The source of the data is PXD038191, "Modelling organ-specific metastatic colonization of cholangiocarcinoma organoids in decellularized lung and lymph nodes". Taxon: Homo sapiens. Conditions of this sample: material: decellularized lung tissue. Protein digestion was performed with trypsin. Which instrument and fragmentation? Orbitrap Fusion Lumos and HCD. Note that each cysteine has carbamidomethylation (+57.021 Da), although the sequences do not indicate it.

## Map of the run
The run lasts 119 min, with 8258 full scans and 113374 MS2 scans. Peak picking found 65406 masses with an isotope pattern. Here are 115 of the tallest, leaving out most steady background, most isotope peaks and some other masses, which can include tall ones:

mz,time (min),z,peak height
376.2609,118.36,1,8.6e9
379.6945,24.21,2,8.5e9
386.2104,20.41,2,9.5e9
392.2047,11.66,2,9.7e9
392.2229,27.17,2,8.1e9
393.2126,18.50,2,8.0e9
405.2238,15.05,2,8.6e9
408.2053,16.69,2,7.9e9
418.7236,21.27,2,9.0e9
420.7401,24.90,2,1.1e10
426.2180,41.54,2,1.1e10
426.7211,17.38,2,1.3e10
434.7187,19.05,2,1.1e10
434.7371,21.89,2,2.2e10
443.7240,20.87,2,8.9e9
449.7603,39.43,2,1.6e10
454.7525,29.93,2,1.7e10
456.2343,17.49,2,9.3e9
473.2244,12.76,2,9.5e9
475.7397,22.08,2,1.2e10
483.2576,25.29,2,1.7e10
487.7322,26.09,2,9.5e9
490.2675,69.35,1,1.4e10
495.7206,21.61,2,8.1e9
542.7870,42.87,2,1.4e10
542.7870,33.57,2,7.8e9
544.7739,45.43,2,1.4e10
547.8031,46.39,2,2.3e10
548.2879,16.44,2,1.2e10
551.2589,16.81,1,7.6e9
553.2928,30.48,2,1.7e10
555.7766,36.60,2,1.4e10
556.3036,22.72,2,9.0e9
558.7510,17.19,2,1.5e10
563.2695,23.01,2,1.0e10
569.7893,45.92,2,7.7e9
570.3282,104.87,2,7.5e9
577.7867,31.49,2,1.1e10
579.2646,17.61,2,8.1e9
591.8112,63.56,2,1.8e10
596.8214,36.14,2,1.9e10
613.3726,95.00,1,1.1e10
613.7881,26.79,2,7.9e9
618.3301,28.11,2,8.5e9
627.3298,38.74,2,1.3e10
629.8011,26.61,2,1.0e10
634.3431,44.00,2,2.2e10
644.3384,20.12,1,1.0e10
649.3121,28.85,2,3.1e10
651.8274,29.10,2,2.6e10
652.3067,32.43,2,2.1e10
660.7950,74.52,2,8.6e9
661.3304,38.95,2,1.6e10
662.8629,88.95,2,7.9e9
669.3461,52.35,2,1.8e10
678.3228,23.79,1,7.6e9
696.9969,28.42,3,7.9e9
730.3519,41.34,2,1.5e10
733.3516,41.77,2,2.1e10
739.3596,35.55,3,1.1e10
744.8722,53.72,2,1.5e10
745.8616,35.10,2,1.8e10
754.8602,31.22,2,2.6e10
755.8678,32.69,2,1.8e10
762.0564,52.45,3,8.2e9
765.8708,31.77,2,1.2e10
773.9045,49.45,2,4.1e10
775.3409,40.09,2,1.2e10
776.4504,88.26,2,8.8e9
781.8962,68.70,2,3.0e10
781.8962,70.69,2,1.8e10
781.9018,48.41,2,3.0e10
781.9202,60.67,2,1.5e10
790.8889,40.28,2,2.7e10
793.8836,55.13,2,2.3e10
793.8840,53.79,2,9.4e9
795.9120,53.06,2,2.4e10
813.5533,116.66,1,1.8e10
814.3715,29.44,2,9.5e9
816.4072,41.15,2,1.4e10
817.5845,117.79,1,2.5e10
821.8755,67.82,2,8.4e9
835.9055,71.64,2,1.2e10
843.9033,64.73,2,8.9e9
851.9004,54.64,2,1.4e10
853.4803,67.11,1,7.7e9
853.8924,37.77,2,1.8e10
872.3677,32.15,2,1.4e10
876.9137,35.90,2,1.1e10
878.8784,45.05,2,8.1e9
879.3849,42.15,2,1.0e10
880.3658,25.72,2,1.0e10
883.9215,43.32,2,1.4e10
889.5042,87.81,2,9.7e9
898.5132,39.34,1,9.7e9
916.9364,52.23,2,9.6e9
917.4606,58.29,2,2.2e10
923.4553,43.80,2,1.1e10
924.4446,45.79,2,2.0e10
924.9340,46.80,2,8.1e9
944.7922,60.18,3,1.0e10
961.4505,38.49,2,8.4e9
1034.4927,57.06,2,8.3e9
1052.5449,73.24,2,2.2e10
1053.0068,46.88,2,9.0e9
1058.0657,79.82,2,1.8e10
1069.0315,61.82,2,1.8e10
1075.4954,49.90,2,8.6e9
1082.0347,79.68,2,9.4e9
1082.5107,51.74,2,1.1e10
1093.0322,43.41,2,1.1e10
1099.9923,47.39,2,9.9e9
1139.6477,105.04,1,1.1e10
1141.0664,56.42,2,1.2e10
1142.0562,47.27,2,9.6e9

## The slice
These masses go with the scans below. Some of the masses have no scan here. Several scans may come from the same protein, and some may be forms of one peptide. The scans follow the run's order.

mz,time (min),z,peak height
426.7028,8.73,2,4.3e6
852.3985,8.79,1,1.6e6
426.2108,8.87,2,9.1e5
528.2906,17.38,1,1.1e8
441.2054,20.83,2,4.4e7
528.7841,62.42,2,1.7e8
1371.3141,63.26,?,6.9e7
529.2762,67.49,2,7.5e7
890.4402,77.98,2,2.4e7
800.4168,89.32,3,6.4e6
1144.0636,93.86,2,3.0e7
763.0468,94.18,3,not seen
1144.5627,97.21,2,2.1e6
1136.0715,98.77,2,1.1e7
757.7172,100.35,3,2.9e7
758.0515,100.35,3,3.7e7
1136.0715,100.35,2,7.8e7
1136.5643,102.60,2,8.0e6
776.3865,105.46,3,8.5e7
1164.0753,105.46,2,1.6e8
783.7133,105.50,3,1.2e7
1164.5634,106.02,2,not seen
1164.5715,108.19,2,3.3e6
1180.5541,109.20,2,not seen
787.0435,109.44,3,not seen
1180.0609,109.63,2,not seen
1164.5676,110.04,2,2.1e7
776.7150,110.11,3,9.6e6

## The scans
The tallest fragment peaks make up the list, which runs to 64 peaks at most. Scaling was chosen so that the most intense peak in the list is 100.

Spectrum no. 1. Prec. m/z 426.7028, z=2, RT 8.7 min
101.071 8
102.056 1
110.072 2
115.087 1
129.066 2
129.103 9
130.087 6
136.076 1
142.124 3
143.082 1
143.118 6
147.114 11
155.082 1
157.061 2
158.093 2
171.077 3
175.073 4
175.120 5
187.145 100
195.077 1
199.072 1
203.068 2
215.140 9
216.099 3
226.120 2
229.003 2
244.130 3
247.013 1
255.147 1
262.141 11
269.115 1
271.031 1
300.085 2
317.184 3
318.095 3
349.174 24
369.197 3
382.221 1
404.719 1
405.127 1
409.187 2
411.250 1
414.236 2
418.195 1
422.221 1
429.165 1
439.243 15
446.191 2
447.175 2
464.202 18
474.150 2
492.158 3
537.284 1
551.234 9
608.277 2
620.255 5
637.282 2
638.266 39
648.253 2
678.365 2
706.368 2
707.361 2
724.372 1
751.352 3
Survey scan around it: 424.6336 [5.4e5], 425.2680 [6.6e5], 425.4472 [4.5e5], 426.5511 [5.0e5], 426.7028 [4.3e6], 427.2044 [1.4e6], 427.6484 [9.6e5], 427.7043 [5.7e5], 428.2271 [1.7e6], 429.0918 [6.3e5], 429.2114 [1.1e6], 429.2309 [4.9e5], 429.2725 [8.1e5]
Peak annotations: y1 +K (147.114), y2 +D (262.141), y3 +S (349.174), y4 +N[+0.9840] (464.202), y5 +S (551.234), y6 +S (638.266), y7 +L (751.352), b2 +TL (215.140), y1-H2O (129.103), y1-NH3 (130.087), y2-H2O (244.130), y4-H2O (446.191), y4-NH3 (447.175), y6-H2O (620.255), a2 (187.145), SS-H2O internal (157.061), SS internal (175.073), SN[+0.9840] internal (203.068), N[+0.9840]SD-H2O internal (300.085), N[+0.9840]SD internal (318.095), SN[+0.9840]SD internal (405.127)
Proposed peptide: TLSSN[+0.9840]SDK - very high
From: Laminin subunit alpha-3 (LAMA3, Q16787)

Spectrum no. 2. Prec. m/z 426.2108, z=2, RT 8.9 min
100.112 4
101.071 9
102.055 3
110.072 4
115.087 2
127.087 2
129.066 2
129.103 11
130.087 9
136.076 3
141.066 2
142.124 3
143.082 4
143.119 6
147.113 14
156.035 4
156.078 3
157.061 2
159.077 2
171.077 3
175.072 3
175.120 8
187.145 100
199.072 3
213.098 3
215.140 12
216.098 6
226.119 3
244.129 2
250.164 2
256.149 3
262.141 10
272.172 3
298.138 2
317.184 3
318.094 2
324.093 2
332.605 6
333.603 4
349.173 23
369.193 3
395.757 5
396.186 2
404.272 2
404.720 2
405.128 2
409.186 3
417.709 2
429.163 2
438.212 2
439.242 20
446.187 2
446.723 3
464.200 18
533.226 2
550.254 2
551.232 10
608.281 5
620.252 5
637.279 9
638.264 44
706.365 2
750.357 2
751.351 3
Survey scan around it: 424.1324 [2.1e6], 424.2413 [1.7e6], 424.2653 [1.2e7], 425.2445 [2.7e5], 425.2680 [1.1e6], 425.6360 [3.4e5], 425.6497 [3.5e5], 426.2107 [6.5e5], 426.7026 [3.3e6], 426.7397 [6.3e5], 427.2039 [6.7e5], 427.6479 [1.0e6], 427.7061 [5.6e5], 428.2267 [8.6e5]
Compared with scan 1, this peptide measures about 0.98 Da lighter. The peaks in common include scan 1's b2, y1, y2 and y3. Shifted by that mass: scan 1's y5 to 550.254, y6 to 637.279.
Peak annotations: y1 +K (147.113), y2 +D (262.141), y3 +S (349.173), y5 +SN (550.254), y6 +S (637.279), b2 +TL (215.140), y1-H2O (129.103), y1-NH3 (130.087), y2-H2O (244.129), y4-NH3 (446.187), y5-NH3 (533.226), y6-NH3 (620.252), a2 (187.145), SS-H2O internal (157.061), SS internal (175.072)
Proposed peptide: TLSSNSDK - very high
From: Laminin subunit alpha-3 (LAMA3, Q16787)

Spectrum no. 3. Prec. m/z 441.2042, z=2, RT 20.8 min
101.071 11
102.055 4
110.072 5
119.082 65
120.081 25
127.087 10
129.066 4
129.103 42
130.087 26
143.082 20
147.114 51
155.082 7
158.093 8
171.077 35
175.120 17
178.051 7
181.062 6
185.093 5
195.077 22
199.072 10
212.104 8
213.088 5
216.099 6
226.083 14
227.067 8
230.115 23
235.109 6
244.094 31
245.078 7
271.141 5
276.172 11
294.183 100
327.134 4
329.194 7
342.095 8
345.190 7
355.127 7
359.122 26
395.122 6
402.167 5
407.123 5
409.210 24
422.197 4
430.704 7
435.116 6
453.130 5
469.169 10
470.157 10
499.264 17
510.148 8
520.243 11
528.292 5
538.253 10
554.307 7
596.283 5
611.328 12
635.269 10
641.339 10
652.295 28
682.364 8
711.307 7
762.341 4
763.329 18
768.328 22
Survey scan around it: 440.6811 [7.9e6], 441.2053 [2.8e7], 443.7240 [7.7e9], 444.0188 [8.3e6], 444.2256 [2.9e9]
Peak annotations: y1 +K (147.114), y2 +F (294.183), y3 +D (409.210), y4 +E (538.253), y5 +N (652.295), b2 +TQ (230.115), y1-H2O (129.103), y1-NH3 (130.087), y2-H2O (276.172), y4-H2O (520.243), y5-NH3 (635.269), y6-H2O (762.341), y6-NH3 (763.329), b2-H2O (212.104), b2-NH3 (213.088), b3-NH3 (327.134), NED internal (359.122), imm Q (101.071), imm E (102.055), imm F (120.081)
Proposed peptide: TQNEDFK - very high
From: Laminin subunit alpha-3 (LAMA3, Q16787)

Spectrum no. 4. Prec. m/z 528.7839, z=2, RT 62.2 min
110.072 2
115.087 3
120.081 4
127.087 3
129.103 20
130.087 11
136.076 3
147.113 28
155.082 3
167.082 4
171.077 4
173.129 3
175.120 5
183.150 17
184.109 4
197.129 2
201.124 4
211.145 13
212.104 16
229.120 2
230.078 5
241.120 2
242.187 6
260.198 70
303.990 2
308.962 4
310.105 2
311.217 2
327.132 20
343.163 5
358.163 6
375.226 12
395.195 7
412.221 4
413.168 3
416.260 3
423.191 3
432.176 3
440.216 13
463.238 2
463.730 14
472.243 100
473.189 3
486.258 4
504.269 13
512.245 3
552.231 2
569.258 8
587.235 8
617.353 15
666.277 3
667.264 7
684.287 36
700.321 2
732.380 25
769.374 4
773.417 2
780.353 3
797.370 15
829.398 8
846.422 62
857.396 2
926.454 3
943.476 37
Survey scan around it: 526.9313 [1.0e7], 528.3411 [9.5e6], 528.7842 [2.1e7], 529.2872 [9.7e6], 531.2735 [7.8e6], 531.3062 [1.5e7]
Peak annotations: y1 +K (147.113), y2 +L (260.198), y3 +D (375.226), y4 +E (504.269), y5 +L (617.353), y6 +D (732.380), y7 +N (846.422), y8 +P (943.476), y8++ (472.243), b2 +LP (211.145), b4 +ND (440.216), b7 +LED (797.370), y1-H2O (129.103), y1-NH3 (130.087), y2-H2O (242.187), y4-H2O (486.258), y7-NH3 (829.398), y8-NH3 (926.454), y8-H2O++ (463.238), y8-NH3++ (463.730), b4-NH3 (423.191), a2 (183.150), a4 (412.221), a7 (769.374), PN-CO internal (184.109), DL-CO internal (201.124), PN internal (212.104), DL internal (229.120), ND internal (230.078), PND internal (327.132), NDL internal (343.163), DLE internal (358.163), DLED internal (473.189), PNDLE internal (569.258), PNDLED internal (684.287)
Proposed peptide: LPNDLEDLK - very high
From: Laminin subunit alpha-3 (LAMA3, Q16787)

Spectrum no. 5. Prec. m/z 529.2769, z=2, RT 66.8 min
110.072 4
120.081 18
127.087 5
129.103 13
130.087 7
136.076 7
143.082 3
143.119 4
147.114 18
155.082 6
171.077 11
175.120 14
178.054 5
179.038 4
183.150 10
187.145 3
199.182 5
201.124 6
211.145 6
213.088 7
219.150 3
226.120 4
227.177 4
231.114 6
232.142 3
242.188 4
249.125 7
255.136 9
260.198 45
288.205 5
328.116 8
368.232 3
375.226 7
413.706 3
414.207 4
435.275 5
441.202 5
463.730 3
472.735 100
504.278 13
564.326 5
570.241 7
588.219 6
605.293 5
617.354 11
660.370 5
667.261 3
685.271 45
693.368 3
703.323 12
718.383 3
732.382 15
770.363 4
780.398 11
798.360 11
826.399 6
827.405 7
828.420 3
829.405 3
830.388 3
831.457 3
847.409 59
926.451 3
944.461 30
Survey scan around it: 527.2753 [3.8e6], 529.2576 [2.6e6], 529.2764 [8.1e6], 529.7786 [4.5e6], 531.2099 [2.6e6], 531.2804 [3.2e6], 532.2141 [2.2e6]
Compared with scan 4, this peptide measures about 0.99 Da heavier. Shared peaks include scan 4's b2, y1, y2, y3, y5 and y6. Shifted by that mass, divided by the ion's charge: scan 4's b4 to 441.202, b7 to 798.360, y7 to 847.409, y8 to 944.461, y8++ to 472.735.
Peak annotations: y1 +K (147.114), y2 +L (260.198), y3 +D (375.226), y5 +LE (617.354), y6 +D (732.382), y7 +N[+0.9840] (847.409), y8 +P (944.461), y8++ (472.735), b2 +LP (211.145), b4 +N[+0.9840]D (441.202), b7 +LED (798.360), y1-H2O (129.103), y1-NH3 (130.087), y2-H2O (242.188), y7-H2O (829.405), y7-NH3 (830.388), y8-H2O (926.451), y8-H2O++ (463.730), a2 (183.150), a7 (770.363), PN[+0.9840] internal (213.088), PN[+0.9840]D internal (328.116), PN[+0.9840]DLE internal (570.241), PN[+0.9840]DLED internal (685.271)
Proposed peptide: LPN[+0.9840]DLEDLK - very high
From: Laminin subunit alpha-3 (LAMA3, Q16787)

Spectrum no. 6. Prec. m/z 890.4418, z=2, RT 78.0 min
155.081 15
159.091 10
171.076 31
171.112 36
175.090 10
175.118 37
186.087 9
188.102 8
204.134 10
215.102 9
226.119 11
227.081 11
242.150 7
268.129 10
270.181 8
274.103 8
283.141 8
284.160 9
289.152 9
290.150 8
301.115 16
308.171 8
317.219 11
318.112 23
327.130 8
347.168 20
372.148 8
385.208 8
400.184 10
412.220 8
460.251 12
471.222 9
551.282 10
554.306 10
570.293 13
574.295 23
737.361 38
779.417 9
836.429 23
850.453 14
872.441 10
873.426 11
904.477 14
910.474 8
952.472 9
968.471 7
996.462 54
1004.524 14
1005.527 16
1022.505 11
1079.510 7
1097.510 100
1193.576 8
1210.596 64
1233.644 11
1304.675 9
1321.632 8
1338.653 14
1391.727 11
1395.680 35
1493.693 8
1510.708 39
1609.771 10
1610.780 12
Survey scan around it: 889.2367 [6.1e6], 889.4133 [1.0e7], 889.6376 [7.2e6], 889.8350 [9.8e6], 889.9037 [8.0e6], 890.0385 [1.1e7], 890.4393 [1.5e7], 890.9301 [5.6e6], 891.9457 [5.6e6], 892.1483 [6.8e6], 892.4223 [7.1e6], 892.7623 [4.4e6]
Peak annotations: y1 +R (175.118), y2 +D (290.150), y3 +G (347.168), y4 +L (460.251), y5 +N (574.295), y6 +Y (737.361), y7 +V (836.429), y8 +C (996.462), y9 +T (1097.510), y10 +L (1210.596), y11 +Q (1338.653), y12 +G (1395.680), y13 +D (1510.708), y14 +V (1609.771), b2 +AV (171.112), b3 +V (270.181), b4 +D (385.208), b6 +GQ (570.293), y9-H2O (1079.510), y10-NH3 (1193.576), y11-NH3 (1321.632), y13-NH3 (1493.693), GQ internal (186.087), VD internal (215.102), QL internal (242.150), DGQ internal (301.115), VDGQ internal (400.184), y14 isotope (1610.780)
Proposed peptide: AVVDGQLTCVYNLGDR - very high
From: Laminin subunit alpha-3 (LAMA3, Q16787)

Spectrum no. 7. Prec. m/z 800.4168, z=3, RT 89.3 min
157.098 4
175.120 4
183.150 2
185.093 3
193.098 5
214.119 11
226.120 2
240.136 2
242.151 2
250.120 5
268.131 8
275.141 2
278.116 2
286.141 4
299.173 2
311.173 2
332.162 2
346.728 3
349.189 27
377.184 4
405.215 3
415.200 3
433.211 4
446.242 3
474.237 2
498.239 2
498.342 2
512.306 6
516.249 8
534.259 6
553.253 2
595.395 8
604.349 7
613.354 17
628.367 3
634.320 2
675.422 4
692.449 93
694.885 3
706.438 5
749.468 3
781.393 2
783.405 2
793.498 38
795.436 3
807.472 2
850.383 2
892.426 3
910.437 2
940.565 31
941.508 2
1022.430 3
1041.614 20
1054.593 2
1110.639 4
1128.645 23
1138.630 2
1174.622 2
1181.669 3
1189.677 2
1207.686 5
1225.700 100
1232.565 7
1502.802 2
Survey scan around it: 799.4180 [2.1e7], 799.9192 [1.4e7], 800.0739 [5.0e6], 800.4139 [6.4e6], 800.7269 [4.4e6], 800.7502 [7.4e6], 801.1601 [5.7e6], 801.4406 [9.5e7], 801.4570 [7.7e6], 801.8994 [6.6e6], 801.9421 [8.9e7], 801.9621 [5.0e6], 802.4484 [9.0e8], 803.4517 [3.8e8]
Peak annotations: y1 +R (175.120), y7 (850.383), y9 +GN[+0.9840] (1022.430), y11 +PL (1232.565), b8 (941.508), b9 +L (1054.593), b7-H2O (795.436)
Proposed peptide: KIESINQQLLPLGN[+0.9840]ISDNMDR - very low
From: Laminin subunit alpha-3 (LAMA3, Q16787), if the peptide is right

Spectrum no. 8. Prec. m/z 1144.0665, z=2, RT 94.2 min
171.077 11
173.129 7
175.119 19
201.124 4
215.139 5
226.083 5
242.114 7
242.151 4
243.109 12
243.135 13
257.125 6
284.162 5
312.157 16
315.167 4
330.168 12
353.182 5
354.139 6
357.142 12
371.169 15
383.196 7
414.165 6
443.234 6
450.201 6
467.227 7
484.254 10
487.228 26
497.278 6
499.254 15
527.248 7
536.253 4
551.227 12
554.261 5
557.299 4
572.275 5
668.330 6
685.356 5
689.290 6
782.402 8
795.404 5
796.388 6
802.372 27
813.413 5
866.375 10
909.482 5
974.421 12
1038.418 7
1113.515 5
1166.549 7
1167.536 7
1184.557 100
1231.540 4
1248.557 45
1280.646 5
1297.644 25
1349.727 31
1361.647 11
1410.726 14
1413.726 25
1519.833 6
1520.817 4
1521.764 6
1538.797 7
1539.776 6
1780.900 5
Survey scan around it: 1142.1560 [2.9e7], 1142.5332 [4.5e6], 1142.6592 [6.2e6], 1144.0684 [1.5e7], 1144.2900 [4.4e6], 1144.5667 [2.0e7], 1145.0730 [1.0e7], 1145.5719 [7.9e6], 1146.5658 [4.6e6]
Peak annotations: y1 +R (175.119), y4 +NM[+15.9949]D (551.227), y7 +ISD (866.375), y9 +GN[+0.9840] (1038.418), y11 +PL (1248.557), y12 +L (1361.647), b2 +IE (243.135), b3 +S (330.168), b5 +IN (557.299), b6 +Q (685.356), b7 +Q (813.413), y4-CH4SO (487.228), y6-CH4SO (689.290), y7-CH4SO (802.372), y9-CH4SO (974.421), y11-CH4SO (1184.557), y11-NH3 (1231.540), y12-CH4SO (1297.644), y13-CH4SO (1410.726), y14-CH4SO (1538.797), y16-CH4SO (1780.900), b3-H2O (312.157), b6-NH3 (668.330), b7-H2O (795.404), b7-NH3 (796.388), b8-NH3 (909.482), a2 (215.139), SIN internal (315.167), NQQ internal (371.169), PLGN[+0.9840] internal (383.196), INQQ internal (484.254)
Proposed peptide: IESINQQLLPLGN[+0.9840]ISDNM[+15.9949]DR - high
From: Laminin subunit alpha-3 (LAMA3, Q16787)

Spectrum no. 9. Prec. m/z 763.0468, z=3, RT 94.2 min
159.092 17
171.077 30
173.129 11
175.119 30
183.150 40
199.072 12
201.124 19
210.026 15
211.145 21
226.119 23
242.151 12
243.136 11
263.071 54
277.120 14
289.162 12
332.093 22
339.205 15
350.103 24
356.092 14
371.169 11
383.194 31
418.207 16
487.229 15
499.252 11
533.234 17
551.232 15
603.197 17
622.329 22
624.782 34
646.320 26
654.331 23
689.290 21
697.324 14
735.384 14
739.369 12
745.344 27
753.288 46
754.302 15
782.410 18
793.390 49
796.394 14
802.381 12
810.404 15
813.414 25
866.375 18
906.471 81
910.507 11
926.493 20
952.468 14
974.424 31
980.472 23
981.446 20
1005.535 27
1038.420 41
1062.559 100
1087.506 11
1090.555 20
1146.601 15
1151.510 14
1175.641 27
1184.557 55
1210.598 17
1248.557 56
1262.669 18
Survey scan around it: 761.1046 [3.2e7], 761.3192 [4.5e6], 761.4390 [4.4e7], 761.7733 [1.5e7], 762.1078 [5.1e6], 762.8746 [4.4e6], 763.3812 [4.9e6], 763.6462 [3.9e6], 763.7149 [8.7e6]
The same neutral mass as scan 8, in a different charge state and at about the same time. Shared peaks include scan 8's b2, b7, y1, y4, y7, y9 and y11.
Peak annotations: y1 +R (175.119), y4 +NM[+15.9949]D (551.232), y6 +SD (753.288), y7 +I (866.375), y9 +GN[+0.9840] (1038.420), y10 +L (1151.510), y11 +P (1248.557), y11++ (624.782), b2 +IE (243.136), b7 (813.414), b8 +L (926.493), y4-CH4SO (487.229), y6-CH4SO (689.290), y9-CH4SO (974.424), y10-CH4SO (1087.506), y11-CH4SO (1184.557), y14-NH3++ (793.390), b7-NH3 (796.394), NQQ internal (371.169), PLGN[+0.9840] internal (383.194)
Proposed peptide: IESINQQLLPLGN[+0.9840]ISDNM[+15.9949]DR - high
From: Laminin subunit alpha-3 (LAMA3, Q16787)

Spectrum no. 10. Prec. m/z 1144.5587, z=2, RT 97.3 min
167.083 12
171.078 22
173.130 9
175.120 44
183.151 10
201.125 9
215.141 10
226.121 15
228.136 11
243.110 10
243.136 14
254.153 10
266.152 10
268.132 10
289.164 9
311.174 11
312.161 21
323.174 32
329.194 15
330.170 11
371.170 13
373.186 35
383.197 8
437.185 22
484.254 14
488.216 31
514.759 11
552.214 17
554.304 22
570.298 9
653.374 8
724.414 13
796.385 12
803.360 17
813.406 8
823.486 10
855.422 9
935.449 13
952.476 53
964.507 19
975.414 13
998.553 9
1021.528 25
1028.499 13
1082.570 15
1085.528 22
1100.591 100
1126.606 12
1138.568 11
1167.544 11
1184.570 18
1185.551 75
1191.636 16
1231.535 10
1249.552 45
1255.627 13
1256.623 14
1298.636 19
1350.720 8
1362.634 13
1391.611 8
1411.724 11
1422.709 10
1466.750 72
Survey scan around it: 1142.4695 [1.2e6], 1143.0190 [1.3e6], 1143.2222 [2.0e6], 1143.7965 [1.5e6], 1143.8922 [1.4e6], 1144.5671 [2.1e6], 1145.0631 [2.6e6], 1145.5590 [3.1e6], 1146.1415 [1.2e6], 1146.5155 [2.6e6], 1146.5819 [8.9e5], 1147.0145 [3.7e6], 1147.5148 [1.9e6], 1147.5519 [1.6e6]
Relative to scan 9, this peptide measures about 0.98 Da heavier. The peaks in common include scan 9's b2, b7 and y1. Shifted by that mass: scan 9's y4 to 552.214, y11 to 1249.552.
Peak annotations: y1 +R (175.120), y3 +M[+15.9949]D (437.185), y4 +N[+0.9840] (552.214), y11 (1249.552), y12 +L (1362.634), b2 +IE (243.136), b3 +S (330.170), b7 (813.406), y3-CH4SO (373.186), y4-CH4SO (488.216), y7-CH4SO (803.360), y9-CH4SO (975.414), y11-CH4SO (1185.551), y11-H2O (1231.535), y12-CH4SO (1298.636), y13-CH4SO (1411.724), b3-H2O (312.161), b7-NH3 (796.385), a2 (215.141)
Proposed peptide: IESINQQLLPLGN[+0.9840]ISDN[+0.9840]M[+15.9949]DR - moderate
From: Laminin subunit alpha-3 (LAMA3, Q16787), if the peptide is right

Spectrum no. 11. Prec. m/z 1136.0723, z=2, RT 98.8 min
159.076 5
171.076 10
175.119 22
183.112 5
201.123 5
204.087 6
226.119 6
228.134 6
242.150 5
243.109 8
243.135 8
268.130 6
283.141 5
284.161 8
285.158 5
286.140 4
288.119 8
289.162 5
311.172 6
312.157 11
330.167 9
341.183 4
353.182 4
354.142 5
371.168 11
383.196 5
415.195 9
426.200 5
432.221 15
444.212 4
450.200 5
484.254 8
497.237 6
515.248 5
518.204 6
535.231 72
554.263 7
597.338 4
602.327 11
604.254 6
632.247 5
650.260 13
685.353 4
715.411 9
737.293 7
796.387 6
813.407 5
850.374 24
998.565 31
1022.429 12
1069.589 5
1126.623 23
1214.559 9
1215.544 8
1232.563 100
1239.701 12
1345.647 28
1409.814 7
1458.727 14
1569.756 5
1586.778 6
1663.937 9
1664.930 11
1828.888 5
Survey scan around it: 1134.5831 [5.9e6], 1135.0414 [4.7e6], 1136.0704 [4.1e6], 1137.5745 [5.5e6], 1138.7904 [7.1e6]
Compared with scan 8, the neutral mass is about 15.99 Da lighter. Shared peaks include scan 8's b2, b3, b6, b7 and y1. Shifted by that mass: scan 8's y4 to 535.231, y7 to 850.374, y9 to 1022.429, y11 to 1232.563, y12 to 1345.647.
Peak annotations: y1 +R (175.119), y4 +NMD (535.231), y5 +D (650.260), y6 +S (737.293), y7 +I (850.374), y9 +GN[+0.9840] (1022.429), y11 +PL (1232.563), y12 +L (1345.647), y13 +L (1458.727), y14 +Q (1586.778), y16 +NQ (1828.888), b2 +IE (243.135), b3 +S (330.167), b6 +INQ (685.353), b7 +Q (813.407), y4-NH3 (518.204), y5-H2O (632.247), y11-H2O (1214.559), y11-NH3 (1215.544), y14-NH3 (1569.756), b3-H2O (312.157), b7-NH3 (796.387), SI-H2O internal (183.112), SI internal (201.123), IN internal (228.134), QL internal (242.150), NQ internal (243.109), LGN[+0.9840] internal (286.140), NQQ internal (371.168), PLGN[+0.9840] internal (383.196), ESIN internal (444.212), INQQ internal (484.254)
Proposed peptide: IESINQQLLPLGN[+0.9840]ISDNMDR - very high
From: Laminin subunit alpha-3 (LAMA3, Q16787)

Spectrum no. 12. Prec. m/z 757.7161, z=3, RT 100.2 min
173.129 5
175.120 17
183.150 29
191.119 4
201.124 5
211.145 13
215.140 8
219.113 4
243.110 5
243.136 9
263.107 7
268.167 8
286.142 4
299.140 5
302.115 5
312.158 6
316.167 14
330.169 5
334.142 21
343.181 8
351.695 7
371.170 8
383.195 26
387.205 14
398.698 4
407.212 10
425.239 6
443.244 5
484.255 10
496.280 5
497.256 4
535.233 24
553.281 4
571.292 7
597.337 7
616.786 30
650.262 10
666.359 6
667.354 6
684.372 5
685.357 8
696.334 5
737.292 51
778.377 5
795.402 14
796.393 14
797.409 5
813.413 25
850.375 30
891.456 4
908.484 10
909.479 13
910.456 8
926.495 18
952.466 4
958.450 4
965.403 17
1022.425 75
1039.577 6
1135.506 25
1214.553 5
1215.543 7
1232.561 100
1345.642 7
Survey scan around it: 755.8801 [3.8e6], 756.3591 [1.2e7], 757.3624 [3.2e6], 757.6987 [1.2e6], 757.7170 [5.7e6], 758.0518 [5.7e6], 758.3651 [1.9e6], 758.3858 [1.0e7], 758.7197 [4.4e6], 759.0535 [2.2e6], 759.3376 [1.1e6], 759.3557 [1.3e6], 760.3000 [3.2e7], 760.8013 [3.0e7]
The same neutral mass as scan 11, in a different charge state. Shared peaks include scan 11's y1, y4, y5, y6, y7, y9, y11 and y12.
Peak annotations: y1 +R (175.120), y4 +NMD (535.233), y5 +D (650.262), y6 +S (737.292), y7 +I (850.375), y8 +N[+0.9840] (965.403), y9 +G (1022.425), y10 +L (1135.506), y11 +P (1232.561), y11++ (616.786), y12 +L (1345.642), b2 +IE (243.136), b3 +S (330.169), b4 +I (443.244), b6 +NQ (685.357), b7 +Q (813.413), b8 +L (926.495), b9 +L (1039.577), y11-H2O (1214.553), y11-NH3 (1215.543), b3-H2O (312.158), b4-H2O (425.239), b6-H2O (667.354), b7-H2O (795.402), b7-NH3 (796.393), b8-H2O (908.484), b8-NH3 (909.479), a2 (215.140), SI-CO internal (173.129), LP-CO internal (183.150), SI internal (201.124), LP internal (211.145), NQ internal (243.110), PLG internal (268.167), LGN[+0.9840] internal (286.142), NQQ internal (371.170), PLGN[+0.9840] internal (383.195), INQQ internal (484.255), PLGN[+0.9840]I internal (496.280)
Proposed peptide: IESINQQLLPLGN[+0.9840]ISDNMDR - very high
From: Laminin subunit alpha-3 (LAMA3, Q16787)

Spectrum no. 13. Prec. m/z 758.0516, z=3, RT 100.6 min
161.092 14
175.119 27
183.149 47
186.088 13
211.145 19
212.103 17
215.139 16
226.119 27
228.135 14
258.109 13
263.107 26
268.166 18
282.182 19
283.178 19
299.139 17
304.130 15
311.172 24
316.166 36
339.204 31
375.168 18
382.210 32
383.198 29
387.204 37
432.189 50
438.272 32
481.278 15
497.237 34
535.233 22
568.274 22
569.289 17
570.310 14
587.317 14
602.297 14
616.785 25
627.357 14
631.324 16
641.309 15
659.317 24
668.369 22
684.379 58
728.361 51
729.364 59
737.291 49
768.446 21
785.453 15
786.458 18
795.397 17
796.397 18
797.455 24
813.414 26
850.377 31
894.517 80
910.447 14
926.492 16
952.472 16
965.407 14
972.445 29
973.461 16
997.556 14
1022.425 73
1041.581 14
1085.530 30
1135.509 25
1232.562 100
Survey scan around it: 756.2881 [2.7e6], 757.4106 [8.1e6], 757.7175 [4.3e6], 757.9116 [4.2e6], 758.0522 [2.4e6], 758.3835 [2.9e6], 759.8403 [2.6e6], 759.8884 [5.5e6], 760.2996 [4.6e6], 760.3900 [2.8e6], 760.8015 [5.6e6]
Peak annotations: y1 +R (175.119), y4 +NMD (535.233), y6 +SD (737.291), y7 +I (850.377), y8 +N[+0.9840] (965.407), y9 +G (1022.425), y10 +L (1135.509), y11 +P (1232.562), y11++ (616.785), b7 (813.414), b8 +L (926.492), b7-H2O (795.397), a2 (215.139), PLG internal (268.166), b7-H2O isotope (796.397)
Proposed peptide: IESINQQLLPLGN[+0.9840]ISDNMDR with an M+1 precursor - moderate
From: Laminin subunit alpha-3 (LAMA3, Q16787), if the peptide is right

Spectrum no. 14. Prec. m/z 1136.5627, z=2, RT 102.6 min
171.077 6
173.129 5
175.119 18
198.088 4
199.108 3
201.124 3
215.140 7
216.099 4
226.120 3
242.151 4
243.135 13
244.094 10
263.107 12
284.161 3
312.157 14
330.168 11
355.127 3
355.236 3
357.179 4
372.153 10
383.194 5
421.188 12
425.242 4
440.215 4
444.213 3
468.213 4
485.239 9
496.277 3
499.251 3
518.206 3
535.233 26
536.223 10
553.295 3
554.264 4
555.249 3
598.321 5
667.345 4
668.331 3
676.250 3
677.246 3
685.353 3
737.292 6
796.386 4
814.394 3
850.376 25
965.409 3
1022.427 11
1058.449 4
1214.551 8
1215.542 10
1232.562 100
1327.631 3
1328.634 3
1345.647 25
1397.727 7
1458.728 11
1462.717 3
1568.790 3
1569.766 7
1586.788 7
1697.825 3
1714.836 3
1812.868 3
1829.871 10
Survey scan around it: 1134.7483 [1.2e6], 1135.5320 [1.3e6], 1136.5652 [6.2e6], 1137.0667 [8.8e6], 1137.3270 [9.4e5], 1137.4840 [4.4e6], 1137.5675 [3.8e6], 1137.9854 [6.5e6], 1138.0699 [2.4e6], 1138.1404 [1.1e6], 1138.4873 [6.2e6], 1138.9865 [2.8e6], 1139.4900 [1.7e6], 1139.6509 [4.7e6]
Compared with scan 11, this peptide measures about 0.98 Da heavier. The peaks in common include that scan's y4, y6, y7, y9, y11, y12, y13 and y14. Moved by the same mass: that scan's b7 to 814.394, y16 to 1829.871.
Peak annotations: y1 +R (175.119), y3 +MD (421.188), y4 +N (535.233), y6 +SD (737.292), y7 +I (850.376), y8 +N[+0.9840] (965.409), y9 +G (1022.427), y11 +PL (1232.562), y12 +L (1345.647), y13 +L (1458.728), y14 +Q (1586.788), y15 +Q (1714.836), y16 +N[+0.9840] (1829.871), b2 +IE (243.135), b3 +S (330.168), b7 (814.394), y4-NH3 (518.206), y11-H2O (1214.551), y11-NH3 (1215.542), y12-H2O (1327.631), y12-NH3 (1328.634), y14-H2O (1568.790), y14-NH3 (1569.766), y15-NH3 (1697.825), y16-NH3 (1812.868), b3-H2O (312.157), b4-H2O (425.242), b6-H2O (668.331), b7-H2O (796.386), a2 (215.140), SI-CO internal (173.129), SI internal (201.124), N[+0.9840]Q-CO internal (216.099), QL internal (242.151), N[+0.9840]Q internal (244.094), QLL internal (355.236), IN[+0.9840]Q internal (357.179), N[+0.9840]QQ internal (372.153), PLGN[+0.9840] internal (383.194), SIN[+0.9840]Q internal (444.213), IN[+0.9840]QQ internal (485.239), PLGN[+0.9840]I internal (496.277)
Proposed peptide: IESIN[+0.9840]QQLLPLGN[+0.9840]ISDNMDR - moderate; or IESINQQ[+0.9840]LLPLGN[+0.9840]ISDNMDR - very low; or IESINQ[+0.9840]QLLPLGN[+0.9840]ISDNMDR - very low
From: Laminin subunit alpha-3 (LAMA3, Q16787)

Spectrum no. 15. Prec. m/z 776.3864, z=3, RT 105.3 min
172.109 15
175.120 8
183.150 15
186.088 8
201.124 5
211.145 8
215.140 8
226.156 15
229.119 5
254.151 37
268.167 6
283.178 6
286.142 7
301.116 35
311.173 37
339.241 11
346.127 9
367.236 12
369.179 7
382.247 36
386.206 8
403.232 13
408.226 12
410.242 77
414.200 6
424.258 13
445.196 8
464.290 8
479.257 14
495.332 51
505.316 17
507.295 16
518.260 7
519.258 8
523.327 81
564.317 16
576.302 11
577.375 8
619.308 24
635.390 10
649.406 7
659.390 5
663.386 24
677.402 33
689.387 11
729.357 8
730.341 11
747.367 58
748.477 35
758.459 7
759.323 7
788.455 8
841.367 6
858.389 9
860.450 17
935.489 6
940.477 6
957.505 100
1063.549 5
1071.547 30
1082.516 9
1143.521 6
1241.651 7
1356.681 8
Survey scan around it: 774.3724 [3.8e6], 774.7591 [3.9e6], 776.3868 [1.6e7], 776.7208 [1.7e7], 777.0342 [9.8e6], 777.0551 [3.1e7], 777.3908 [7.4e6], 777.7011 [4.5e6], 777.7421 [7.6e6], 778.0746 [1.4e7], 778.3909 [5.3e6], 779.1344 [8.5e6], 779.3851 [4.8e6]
Peak annotations: y1 +R (175.120), y3 +VE (403.232), y4 +D (518.260), y5 +T (619.308), y6 +Q (747.367), y7 +I (860.450), y8 +P (957.505), y8++ (479.257), y9 +N (1071.547), y11 +GL (1241.651), y12 +D (1356.681), b2 +AN (186.088), b3 +D (301.116), b4 +I (414.200), b7 +TDE (759.323), b8 +V (858.389), b11 +LDG (1143.521), y3-NH3 (386.206), y6-H2O (729.357), y6-NH3 (730.341), y8-NH3 (940.477), b8-NH3 (841.367), LDG internal (286.142), TDE internal (346.127), DITD internal (445.196)
Proposed peptide: ANDITDEVLDGLNPIQTDVER - very high
From: Laminin subunit alpha-3 (LAMA3, Q16787)
Looks chimeric with: ELEFDTNMDAVQM[+15.9949]VITEAQK (3+), giving y5 (576.302), y6 (689.387), y7 (788.455), y8 (935.489), y9 (1063.549)

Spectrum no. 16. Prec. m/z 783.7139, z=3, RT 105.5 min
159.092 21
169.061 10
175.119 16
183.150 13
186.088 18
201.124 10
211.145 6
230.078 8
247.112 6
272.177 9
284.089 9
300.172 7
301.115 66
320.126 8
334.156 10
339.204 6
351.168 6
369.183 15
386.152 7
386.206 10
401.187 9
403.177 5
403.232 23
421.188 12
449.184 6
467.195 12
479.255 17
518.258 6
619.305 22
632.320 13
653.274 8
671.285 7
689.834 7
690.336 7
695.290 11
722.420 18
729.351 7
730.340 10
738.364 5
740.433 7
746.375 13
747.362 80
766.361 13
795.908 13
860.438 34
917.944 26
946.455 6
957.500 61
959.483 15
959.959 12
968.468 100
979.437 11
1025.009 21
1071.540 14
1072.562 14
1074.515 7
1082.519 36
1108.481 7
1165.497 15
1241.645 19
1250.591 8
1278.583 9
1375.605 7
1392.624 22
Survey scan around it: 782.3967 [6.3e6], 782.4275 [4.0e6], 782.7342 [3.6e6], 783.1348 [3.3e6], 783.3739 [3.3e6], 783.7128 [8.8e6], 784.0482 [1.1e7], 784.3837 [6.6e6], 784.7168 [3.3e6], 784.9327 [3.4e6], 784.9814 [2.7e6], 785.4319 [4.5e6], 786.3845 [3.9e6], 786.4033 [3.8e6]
Against scan 15, the neutral mass is about 21.98 Da heavier. Shared peaks include scan 15's y4, y5, y6, y7, y8, y8++, y9 and y11. Shifted by that mass: scan 15's b11 to 1165.497.
Peak annotations: y1 +R (175.119), y3 +VE (403.232), y4 +D (518.258), y5 +T (619.305), y6 +Q (747.362), y7 +I (860.438), y8 +P (957.500), y8++ (479.255), y9 +N (1071.540), y11 +GL (1241.645), y12++ +D[+21.9819] (689.834), y13++ +L (746.375), y14++ +V (795.908), y16++ +DE (917.944), y17++ +T (968.468), y18++ +I (1025.009), y19++ +D (1082.519), b2 +AN (186.088), b3 +D (301.115), b10 (1108.481), b11 +G (1165.497), b12 +L (1278.583), b13 +N (1392.624), y3-NH3 (386.206), y6-H2O (729.351), y6-NH3 (730.340), y17-NH3++ (959.959), b2-NH3 (169.061), b3-NH3 (284.089), b13-NH3 (1375.605), a12 (1250.591), PI-CO internal (183.150), PI internal (211.145), ND internal (230.078), PIQ internal (339.204), y12++ isotope (690.336)
Proposed peptide: ANDITDEVLDGLNPIQTDVER, carrying a sodium ion in place of a proton (+21.982 Da) at an undetermined site - high
From: Laminin subunit alpha-3 (LAMA3, Q16787)

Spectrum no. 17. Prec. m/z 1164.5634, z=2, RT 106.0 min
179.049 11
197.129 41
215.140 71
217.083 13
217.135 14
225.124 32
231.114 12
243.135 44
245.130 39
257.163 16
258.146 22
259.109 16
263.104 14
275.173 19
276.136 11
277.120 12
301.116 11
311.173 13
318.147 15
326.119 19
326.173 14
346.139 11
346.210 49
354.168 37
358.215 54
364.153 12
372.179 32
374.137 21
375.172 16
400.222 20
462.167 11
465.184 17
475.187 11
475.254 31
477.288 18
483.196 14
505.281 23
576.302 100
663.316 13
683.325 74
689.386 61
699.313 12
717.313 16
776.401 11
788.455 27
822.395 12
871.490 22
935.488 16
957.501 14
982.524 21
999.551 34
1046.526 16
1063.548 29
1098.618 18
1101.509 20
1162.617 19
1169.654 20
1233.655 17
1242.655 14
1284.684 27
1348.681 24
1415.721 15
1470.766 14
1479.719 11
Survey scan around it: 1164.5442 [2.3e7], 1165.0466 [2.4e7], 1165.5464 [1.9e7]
Peak annotations: none
Proposed peptide: not identified

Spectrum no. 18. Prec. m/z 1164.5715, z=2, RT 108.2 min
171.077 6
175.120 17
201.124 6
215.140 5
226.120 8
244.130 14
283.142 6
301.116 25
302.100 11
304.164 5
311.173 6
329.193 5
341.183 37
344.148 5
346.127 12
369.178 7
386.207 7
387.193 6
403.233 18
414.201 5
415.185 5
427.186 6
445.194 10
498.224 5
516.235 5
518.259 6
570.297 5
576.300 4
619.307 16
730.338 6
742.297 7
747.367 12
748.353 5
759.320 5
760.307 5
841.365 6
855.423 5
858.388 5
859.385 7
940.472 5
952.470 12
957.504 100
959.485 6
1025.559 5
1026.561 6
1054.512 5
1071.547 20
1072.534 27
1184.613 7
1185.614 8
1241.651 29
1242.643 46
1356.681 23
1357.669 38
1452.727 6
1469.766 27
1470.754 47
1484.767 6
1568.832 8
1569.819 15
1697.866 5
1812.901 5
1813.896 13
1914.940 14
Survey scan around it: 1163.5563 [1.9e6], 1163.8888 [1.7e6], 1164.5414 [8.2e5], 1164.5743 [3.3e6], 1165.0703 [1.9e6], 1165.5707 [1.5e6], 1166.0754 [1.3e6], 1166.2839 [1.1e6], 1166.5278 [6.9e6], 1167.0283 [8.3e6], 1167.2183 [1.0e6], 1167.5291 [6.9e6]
Against scan 15, the neutral mass is about 0.99 Da heavier. The peaks in common include that scan's b7, b8, y1, y3, y4, y5, y6 and y8. Shifted by that mass: that scan's y9 to 1072.534, y11 to 1242.643, y12 to 1357.669.
Peak annotations: y1 +R (175.120), y2 +E (304.164), y3 +V (403.233), y4 +D (518.259), y5 +T (619.307), y6 +Q (747.367), y8 +PI (957.504), y9 +N[+0.9840] (1072.534), y10 +L (1185.614), y11 +G (1242.643), y12 +D (1357.669), y13 +L (1470.754), y14 +V (1569.819), y16 +DE (1813.896), y17 +T (1914.940), b3 +AND (301.116), b4 +I (414.201), b7 +TDE (759.320), b8 +V (858.388), y3-NH3 (386.207), y6-NH3 (730.338), y8-NH3 (940.472), y9-H2O (1054.512), b5-NH3 (498.224), b7-NH3 (742.297), b8-NH3 (841.365), IT internal (215.140), DEV internal (344.148), TDE internal (346.127), DITD internal (445.194)
Proposed peptide: ANDITDEVLDGLN[+0.9840]PIQTDVER - moderate; or AN[+0.9840]DITDEVLDGLNPIQTDVER - very low
From: Laminin subunit alpha-3 (LAMA3, Q16787)

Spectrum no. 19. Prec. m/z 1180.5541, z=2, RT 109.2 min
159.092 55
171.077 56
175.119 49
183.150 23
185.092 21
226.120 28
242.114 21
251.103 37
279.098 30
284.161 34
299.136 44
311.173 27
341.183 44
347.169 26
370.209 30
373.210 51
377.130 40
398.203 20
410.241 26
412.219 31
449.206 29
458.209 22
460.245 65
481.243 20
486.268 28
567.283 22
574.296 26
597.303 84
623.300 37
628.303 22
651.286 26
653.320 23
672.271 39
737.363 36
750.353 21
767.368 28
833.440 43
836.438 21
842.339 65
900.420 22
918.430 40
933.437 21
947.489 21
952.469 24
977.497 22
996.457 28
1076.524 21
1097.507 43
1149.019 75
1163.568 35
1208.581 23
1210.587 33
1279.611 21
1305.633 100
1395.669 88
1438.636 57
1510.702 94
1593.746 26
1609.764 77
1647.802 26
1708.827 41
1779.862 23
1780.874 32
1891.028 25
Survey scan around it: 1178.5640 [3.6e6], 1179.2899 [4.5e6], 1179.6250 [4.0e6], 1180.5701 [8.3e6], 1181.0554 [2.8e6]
Peak annotations: y1 +R (175.119), y3 +GD (347.169), y4 +L (460.245), y5 +N (574.296), y6 +Y (737.363), y7 +V (836.438), y8 +C (996.457), y9 +T (1097.507), y10 +L (1210.587), y12 +GQ (1395.669), y13 +D (1510.702), y14 +V (1609.764), y15 +V (1708.827), y16 +A (1779.862), b2 +DY (279.098), b4 +IG (449.206), b6 +MA (651.286), b7 +V (750.353), a2 (251.103), y16 isotope (1780.874)
Proposed peptide: DYIGMAVVDGQLTCVYNLGDR with an M+1 precursor - high
From: Laminin subunit alpha-3 (LAMA3, Q16787)

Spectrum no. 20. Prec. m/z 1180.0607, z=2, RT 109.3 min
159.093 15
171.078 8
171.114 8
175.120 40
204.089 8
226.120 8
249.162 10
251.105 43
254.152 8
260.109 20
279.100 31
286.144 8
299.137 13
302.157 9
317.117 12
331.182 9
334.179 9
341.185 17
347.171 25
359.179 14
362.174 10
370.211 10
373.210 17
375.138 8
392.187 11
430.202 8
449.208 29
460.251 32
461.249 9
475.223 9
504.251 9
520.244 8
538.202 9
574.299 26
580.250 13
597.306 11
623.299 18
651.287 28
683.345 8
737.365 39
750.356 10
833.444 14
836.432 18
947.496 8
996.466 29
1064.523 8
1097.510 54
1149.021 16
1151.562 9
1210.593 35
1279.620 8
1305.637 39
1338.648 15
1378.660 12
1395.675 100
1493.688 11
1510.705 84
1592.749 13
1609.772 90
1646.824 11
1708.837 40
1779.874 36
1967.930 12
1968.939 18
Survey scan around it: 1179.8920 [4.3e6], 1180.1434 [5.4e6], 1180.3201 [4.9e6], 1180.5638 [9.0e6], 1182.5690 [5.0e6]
Compared with scan 6, the neutral mass is about 579.24 Da heavier. The peaks in common include scan 6's y7, y8, y9, y10, y11, y12, y13 and y14. Moved by the same mass: that scan's b2 to 750.356 (b7 here).
Peak annotations: y1 +R (175.120), y3 +GD (347.171), y4 +L (460.251), y5 +N (574.299), y6 +Y (737.365), y7 +V (836.432), y8 +C (996.466), y9 +T (1097.510), y10 +L (1210.593), y11 +Q (1338.648), y12 +G (1395.675), y13 +D (1510.705), y14 +V (1609.772), y15 +V (1708.837), y16 +A (1779.874), y18 +GM (1967.930), b2 +DY (279.100), b3 +I (392.187), b4 +G (449.208), b5 +M (580.250), b6 +A (651.287), b7 +V (750.356), y12-NH3 (1378.660), y13-NH3 (1493.688), y14-NH3 (1592.749), a2 (251.105), IG internal (171.114), CV internal (260.109), LGD internal (286.144), IGM internal (302.157), YIG internal (334.179), GMAV internal (359.179), y18 isotope (1968.939)
Proposed peptide: DYIGMAVVDGQLTCVYNLGDR - very high
From: Laminin subunit alpha-3 (LAMA3, Q16787)

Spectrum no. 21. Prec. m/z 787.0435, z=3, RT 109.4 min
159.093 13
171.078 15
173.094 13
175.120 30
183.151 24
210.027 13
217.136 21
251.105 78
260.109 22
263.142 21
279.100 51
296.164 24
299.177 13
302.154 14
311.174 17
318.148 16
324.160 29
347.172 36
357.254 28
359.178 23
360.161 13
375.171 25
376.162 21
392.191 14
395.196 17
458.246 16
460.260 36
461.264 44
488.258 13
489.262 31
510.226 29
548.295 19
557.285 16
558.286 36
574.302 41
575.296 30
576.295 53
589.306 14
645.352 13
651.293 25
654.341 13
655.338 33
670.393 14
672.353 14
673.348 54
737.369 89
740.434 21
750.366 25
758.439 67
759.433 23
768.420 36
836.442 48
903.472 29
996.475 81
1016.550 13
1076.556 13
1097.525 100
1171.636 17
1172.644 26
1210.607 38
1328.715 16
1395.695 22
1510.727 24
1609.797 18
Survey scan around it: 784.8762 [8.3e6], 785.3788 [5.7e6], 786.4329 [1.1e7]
The same neutral mass as scan 20, at another charge and at about the same time. The peaks in common include that scan's y6, y7, y8, y9, y10, y12, y13 and y14.
Peak annotations: y1 +R (175.120), y3 +GD (347.172), y4 +L (460.260), y5 +N (574.302), y6 +Y (737.369), y7 +V (836.442), y8 +C (996.475), y9 +T (1097.525), y10 +L (1210.607), y12 +GQ (1395.695), y13 +D (1510.727), y14 +V (1609.797), b2 +DY (279.100), b3 +I (392.191), b6 +GMA (651.293), b7 +V (750.366), y5-NH3 (557.285), a2 (251.105), GMA internal (260.109), GQL internal (299.177), GMAV internal (359.178)
Proposed peptide: DYIGMAVVDGQLTCVYNLGDR - very high
From: Laminin subunit alpha-3 (LAMA3, Q16787)

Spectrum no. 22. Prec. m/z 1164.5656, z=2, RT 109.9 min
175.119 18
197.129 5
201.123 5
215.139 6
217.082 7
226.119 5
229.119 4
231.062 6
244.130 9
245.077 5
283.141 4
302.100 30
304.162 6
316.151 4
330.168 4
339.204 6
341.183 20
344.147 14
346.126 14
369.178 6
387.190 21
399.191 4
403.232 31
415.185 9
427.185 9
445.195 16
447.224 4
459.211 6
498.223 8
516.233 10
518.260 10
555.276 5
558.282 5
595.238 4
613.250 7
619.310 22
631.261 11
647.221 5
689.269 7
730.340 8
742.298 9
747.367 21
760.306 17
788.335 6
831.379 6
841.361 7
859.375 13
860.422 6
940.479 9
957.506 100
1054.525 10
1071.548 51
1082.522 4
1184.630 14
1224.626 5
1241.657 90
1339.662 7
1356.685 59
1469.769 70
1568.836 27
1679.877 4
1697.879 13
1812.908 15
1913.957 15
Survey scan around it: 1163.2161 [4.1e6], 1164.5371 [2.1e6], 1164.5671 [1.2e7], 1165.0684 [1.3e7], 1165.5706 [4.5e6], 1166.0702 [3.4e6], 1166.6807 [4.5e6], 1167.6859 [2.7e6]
Against scan 15, this peptide measures about 0.98 Da heavier. Shared peaks include scan 15's y3, y4, y5, y6, y8, y9, y11 and y12. Moved by the same mass: that scan's b3 to 302.100, b4 to 415.185, b7 to 760.306, b8 to 859.375.
Peak annotations: y1 +R (175.119), y2 +E (304.162), y3 +V (403.232), y4 +D (518.260), y5 +T (619.310), y6 +Q (747.367), y8 +PI (957.506), y9 +N (1071.548), y10 +L (1184.630), y11 +G (1241.657), y12 +D (1356.685), y13 +L (1469.769), y14 +V (1568.836), y15 +E (1697.879), y16 +D (1812.908), y17 +T (1913.957), b3 +AN[+0.9840]D (302.100), b4 +I (415.185), b5 +T (516.233), b6 +D (631.261), b7 +E (760.306), b8 +V (859.375), y6-NH3 (730.340), y8-NH3 (940.479), y9-NH3 (1054.525), y11-NH3 (1224.626), y12-NH3 (1339.662), y15-H2O (1679.877), b5-H2O (498.223), b6-H2O (613.250), b7-H2O (742.298), b8-H2O (841.361), a4 (387.190), a8 (831.379), IT-H2O internal (197.129), DI-CO internal (201.123), IT internal (215.139), TD internal (217.082), DI internal (229.119), N[+0.9840]D internal (231.062), DE internal (245.077), TDV internal (316.151), DIT internal (330.168), PIQ internal (339.204), N[+0.9840]DI internal (344.147), TDE internal (346.126), N[+0.9840]DIT internal (445.195), ITDE internal (459.211), PIQTD internal (555.276)
Proposed peptide: AN[+0.9840]DITDEVLDGLNPIQTDVER - high
From: Laminin subunit alpha-3 (LAMA3, Q16787)

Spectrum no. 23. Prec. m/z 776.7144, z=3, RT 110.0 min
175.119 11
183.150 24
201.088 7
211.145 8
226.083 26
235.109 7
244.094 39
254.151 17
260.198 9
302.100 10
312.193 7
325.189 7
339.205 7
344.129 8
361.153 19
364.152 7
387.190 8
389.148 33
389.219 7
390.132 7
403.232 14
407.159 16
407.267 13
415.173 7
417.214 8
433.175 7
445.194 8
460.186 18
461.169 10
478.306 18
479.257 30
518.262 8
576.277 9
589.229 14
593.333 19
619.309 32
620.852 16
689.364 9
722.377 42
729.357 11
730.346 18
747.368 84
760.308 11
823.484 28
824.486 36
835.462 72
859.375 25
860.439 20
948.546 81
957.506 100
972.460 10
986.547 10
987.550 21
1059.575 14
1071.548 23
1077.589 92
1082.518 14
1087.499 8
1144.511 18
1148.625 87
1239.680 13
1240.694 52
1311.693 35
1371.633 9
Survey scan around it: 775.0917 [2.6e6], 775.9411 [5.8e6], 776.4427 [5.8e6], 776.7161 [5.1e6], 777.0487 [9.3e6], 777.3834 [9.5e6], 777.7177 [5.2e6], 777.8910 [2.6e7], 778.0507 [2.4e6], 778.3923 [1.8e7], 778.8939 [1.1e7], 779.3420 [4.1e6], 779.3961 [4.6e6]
The same neutral mass as scan 22, in a different charge state and at about the same time. Recurring here: that scan's b8, y1, y3, y4, y5, y6, y8 and y9.
Peak annotations: y1 +R (175.119), y3 +VE (403.232), y4 +D (518.262), y5 +T (619.309), y6 +Q (747.368), y8 +PI (957.506), y8++ (479.257), y9 +N (1071.548), b3 +AN[+0.9840]D (302.100), b7 (760.308), b8 +V (859.375), b9 +L (972.460), b11 +DG (1144.511), b13 +LN (1371.633), y6-H2O (729.357), y6-NH3 (730.346), LNP internal (325.189), PIQ internal (339.205), N[+0.9840]DIT internal (445.194)
Proposed peptide: AN[+0.9840]DITDEVLDGLNPIQTDVER - high
From: Laminin subunit alpha-3 (LAMA3, Q16787)

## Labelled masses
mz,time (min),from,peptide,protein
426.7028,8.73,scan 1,TLSSN[+0.9840]SDK,LAMA3
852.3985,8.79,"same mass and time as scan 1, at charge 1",TLSSN[+0.9840]SDK,LAMA3
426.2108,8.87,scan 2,TLSSNSDK,LAMA3
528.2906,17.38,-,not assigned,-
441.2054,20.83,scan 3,TQNEDFK,LAMA3
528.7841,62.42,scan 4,LPNDLEDLK,LAMA3
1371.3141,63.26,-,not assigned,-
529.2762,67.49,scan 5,LPN[+0.9840]DLEDLK,LAMA3
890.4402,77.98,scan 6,AVVDGQLTCVYNLGDR,LAMA3
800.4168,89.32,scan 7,KIESINQQLLPLGN[+0.9840]ISDNMDR (only a guess),"LAMA3, if the peptide is right"
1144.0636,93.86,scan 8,IESINQQLLPLGN[+0.9840]ISDNM[+15.9949]DR,LAMA3
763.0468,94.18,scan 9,IESINQQLLPLGN[+0.9840]ISDNM[+15.9949]DR,LAMA3
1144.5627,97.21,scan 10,IESINQQLLPLGN[+0.9840]ISDN[+0.9840]M[+15.9949]DR (uncertain),"LAMA3, if the peptide is right"
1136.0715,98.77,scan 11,IESINQQLLPLGN[+0.9840]ISDNMDR,LAMA3
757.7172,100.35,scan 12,IESINQQLLPLGN[+0.9840]ISDNMDR,LAMA3
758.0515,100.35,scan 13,IESINQQLLPLGN[+0.9840]ISDNMDR with an M+1 precursor (uncertain),"LAMA3, if the peptide is right"
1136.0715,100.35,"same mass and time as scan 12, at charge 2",IESINQQLLPLGN[+0.9840]ISDNMDR,LAMA3
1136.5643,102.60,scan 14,IESIN[+0.9840]QQLLPLGN[+0.9840]ISDNMDR (site uncertain),LAMA3
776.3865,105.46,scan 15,ANDITDEVLDGLNPIQTDVER,LAMA3
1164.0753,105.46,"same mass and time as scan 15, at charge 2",ANDITDEVLDGLNPIQTDVER,LAMA3
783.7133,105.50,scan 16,ANDITDEVLDGLNPIQTDVER with a sodium ion in place of a proton (+21.982 Da) (unlocalised),LAMA3
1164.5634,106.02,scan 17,not assigned,-
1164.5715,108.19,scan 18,ANDITDEVLDGLN[+0.9840]PIQTDVER (site uncertain),LAMA3
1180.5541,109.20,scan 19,DYIGMAVVDGQLTCVYNLGDR with an M+1 precursor,LAMA3
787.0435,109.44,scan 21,DYIGMAVVDGQLTCVYNLGDR,LAMA3
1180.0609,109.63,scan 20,DYIGMAVVDGQLTCVYNLGDR,LAMA3
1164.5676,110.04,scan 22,AN[+0.9840]DITDEVLDGLNPIQTDVER,LAMA3
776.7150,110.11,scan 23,AN[+0.9840]DITDEVLDGLNPIQTDVER,LAMA3

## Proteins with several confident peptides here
- Scans 1, 2, 3, 4, 5, 6, 8, 9, 11, 12, 14, 15, 16, 18, 19, 20, 21, 22 and 23: 7 peptides of Laminin subunit alpha-3 (LAMA3, Q16787). These scans cover residues 2218-2225, 2295-2315, 2323-2329, 2353-2372, 2403-2411 and 2447-2467 of its 3333 residues. Scans 7, 10 and 13 may belong here too.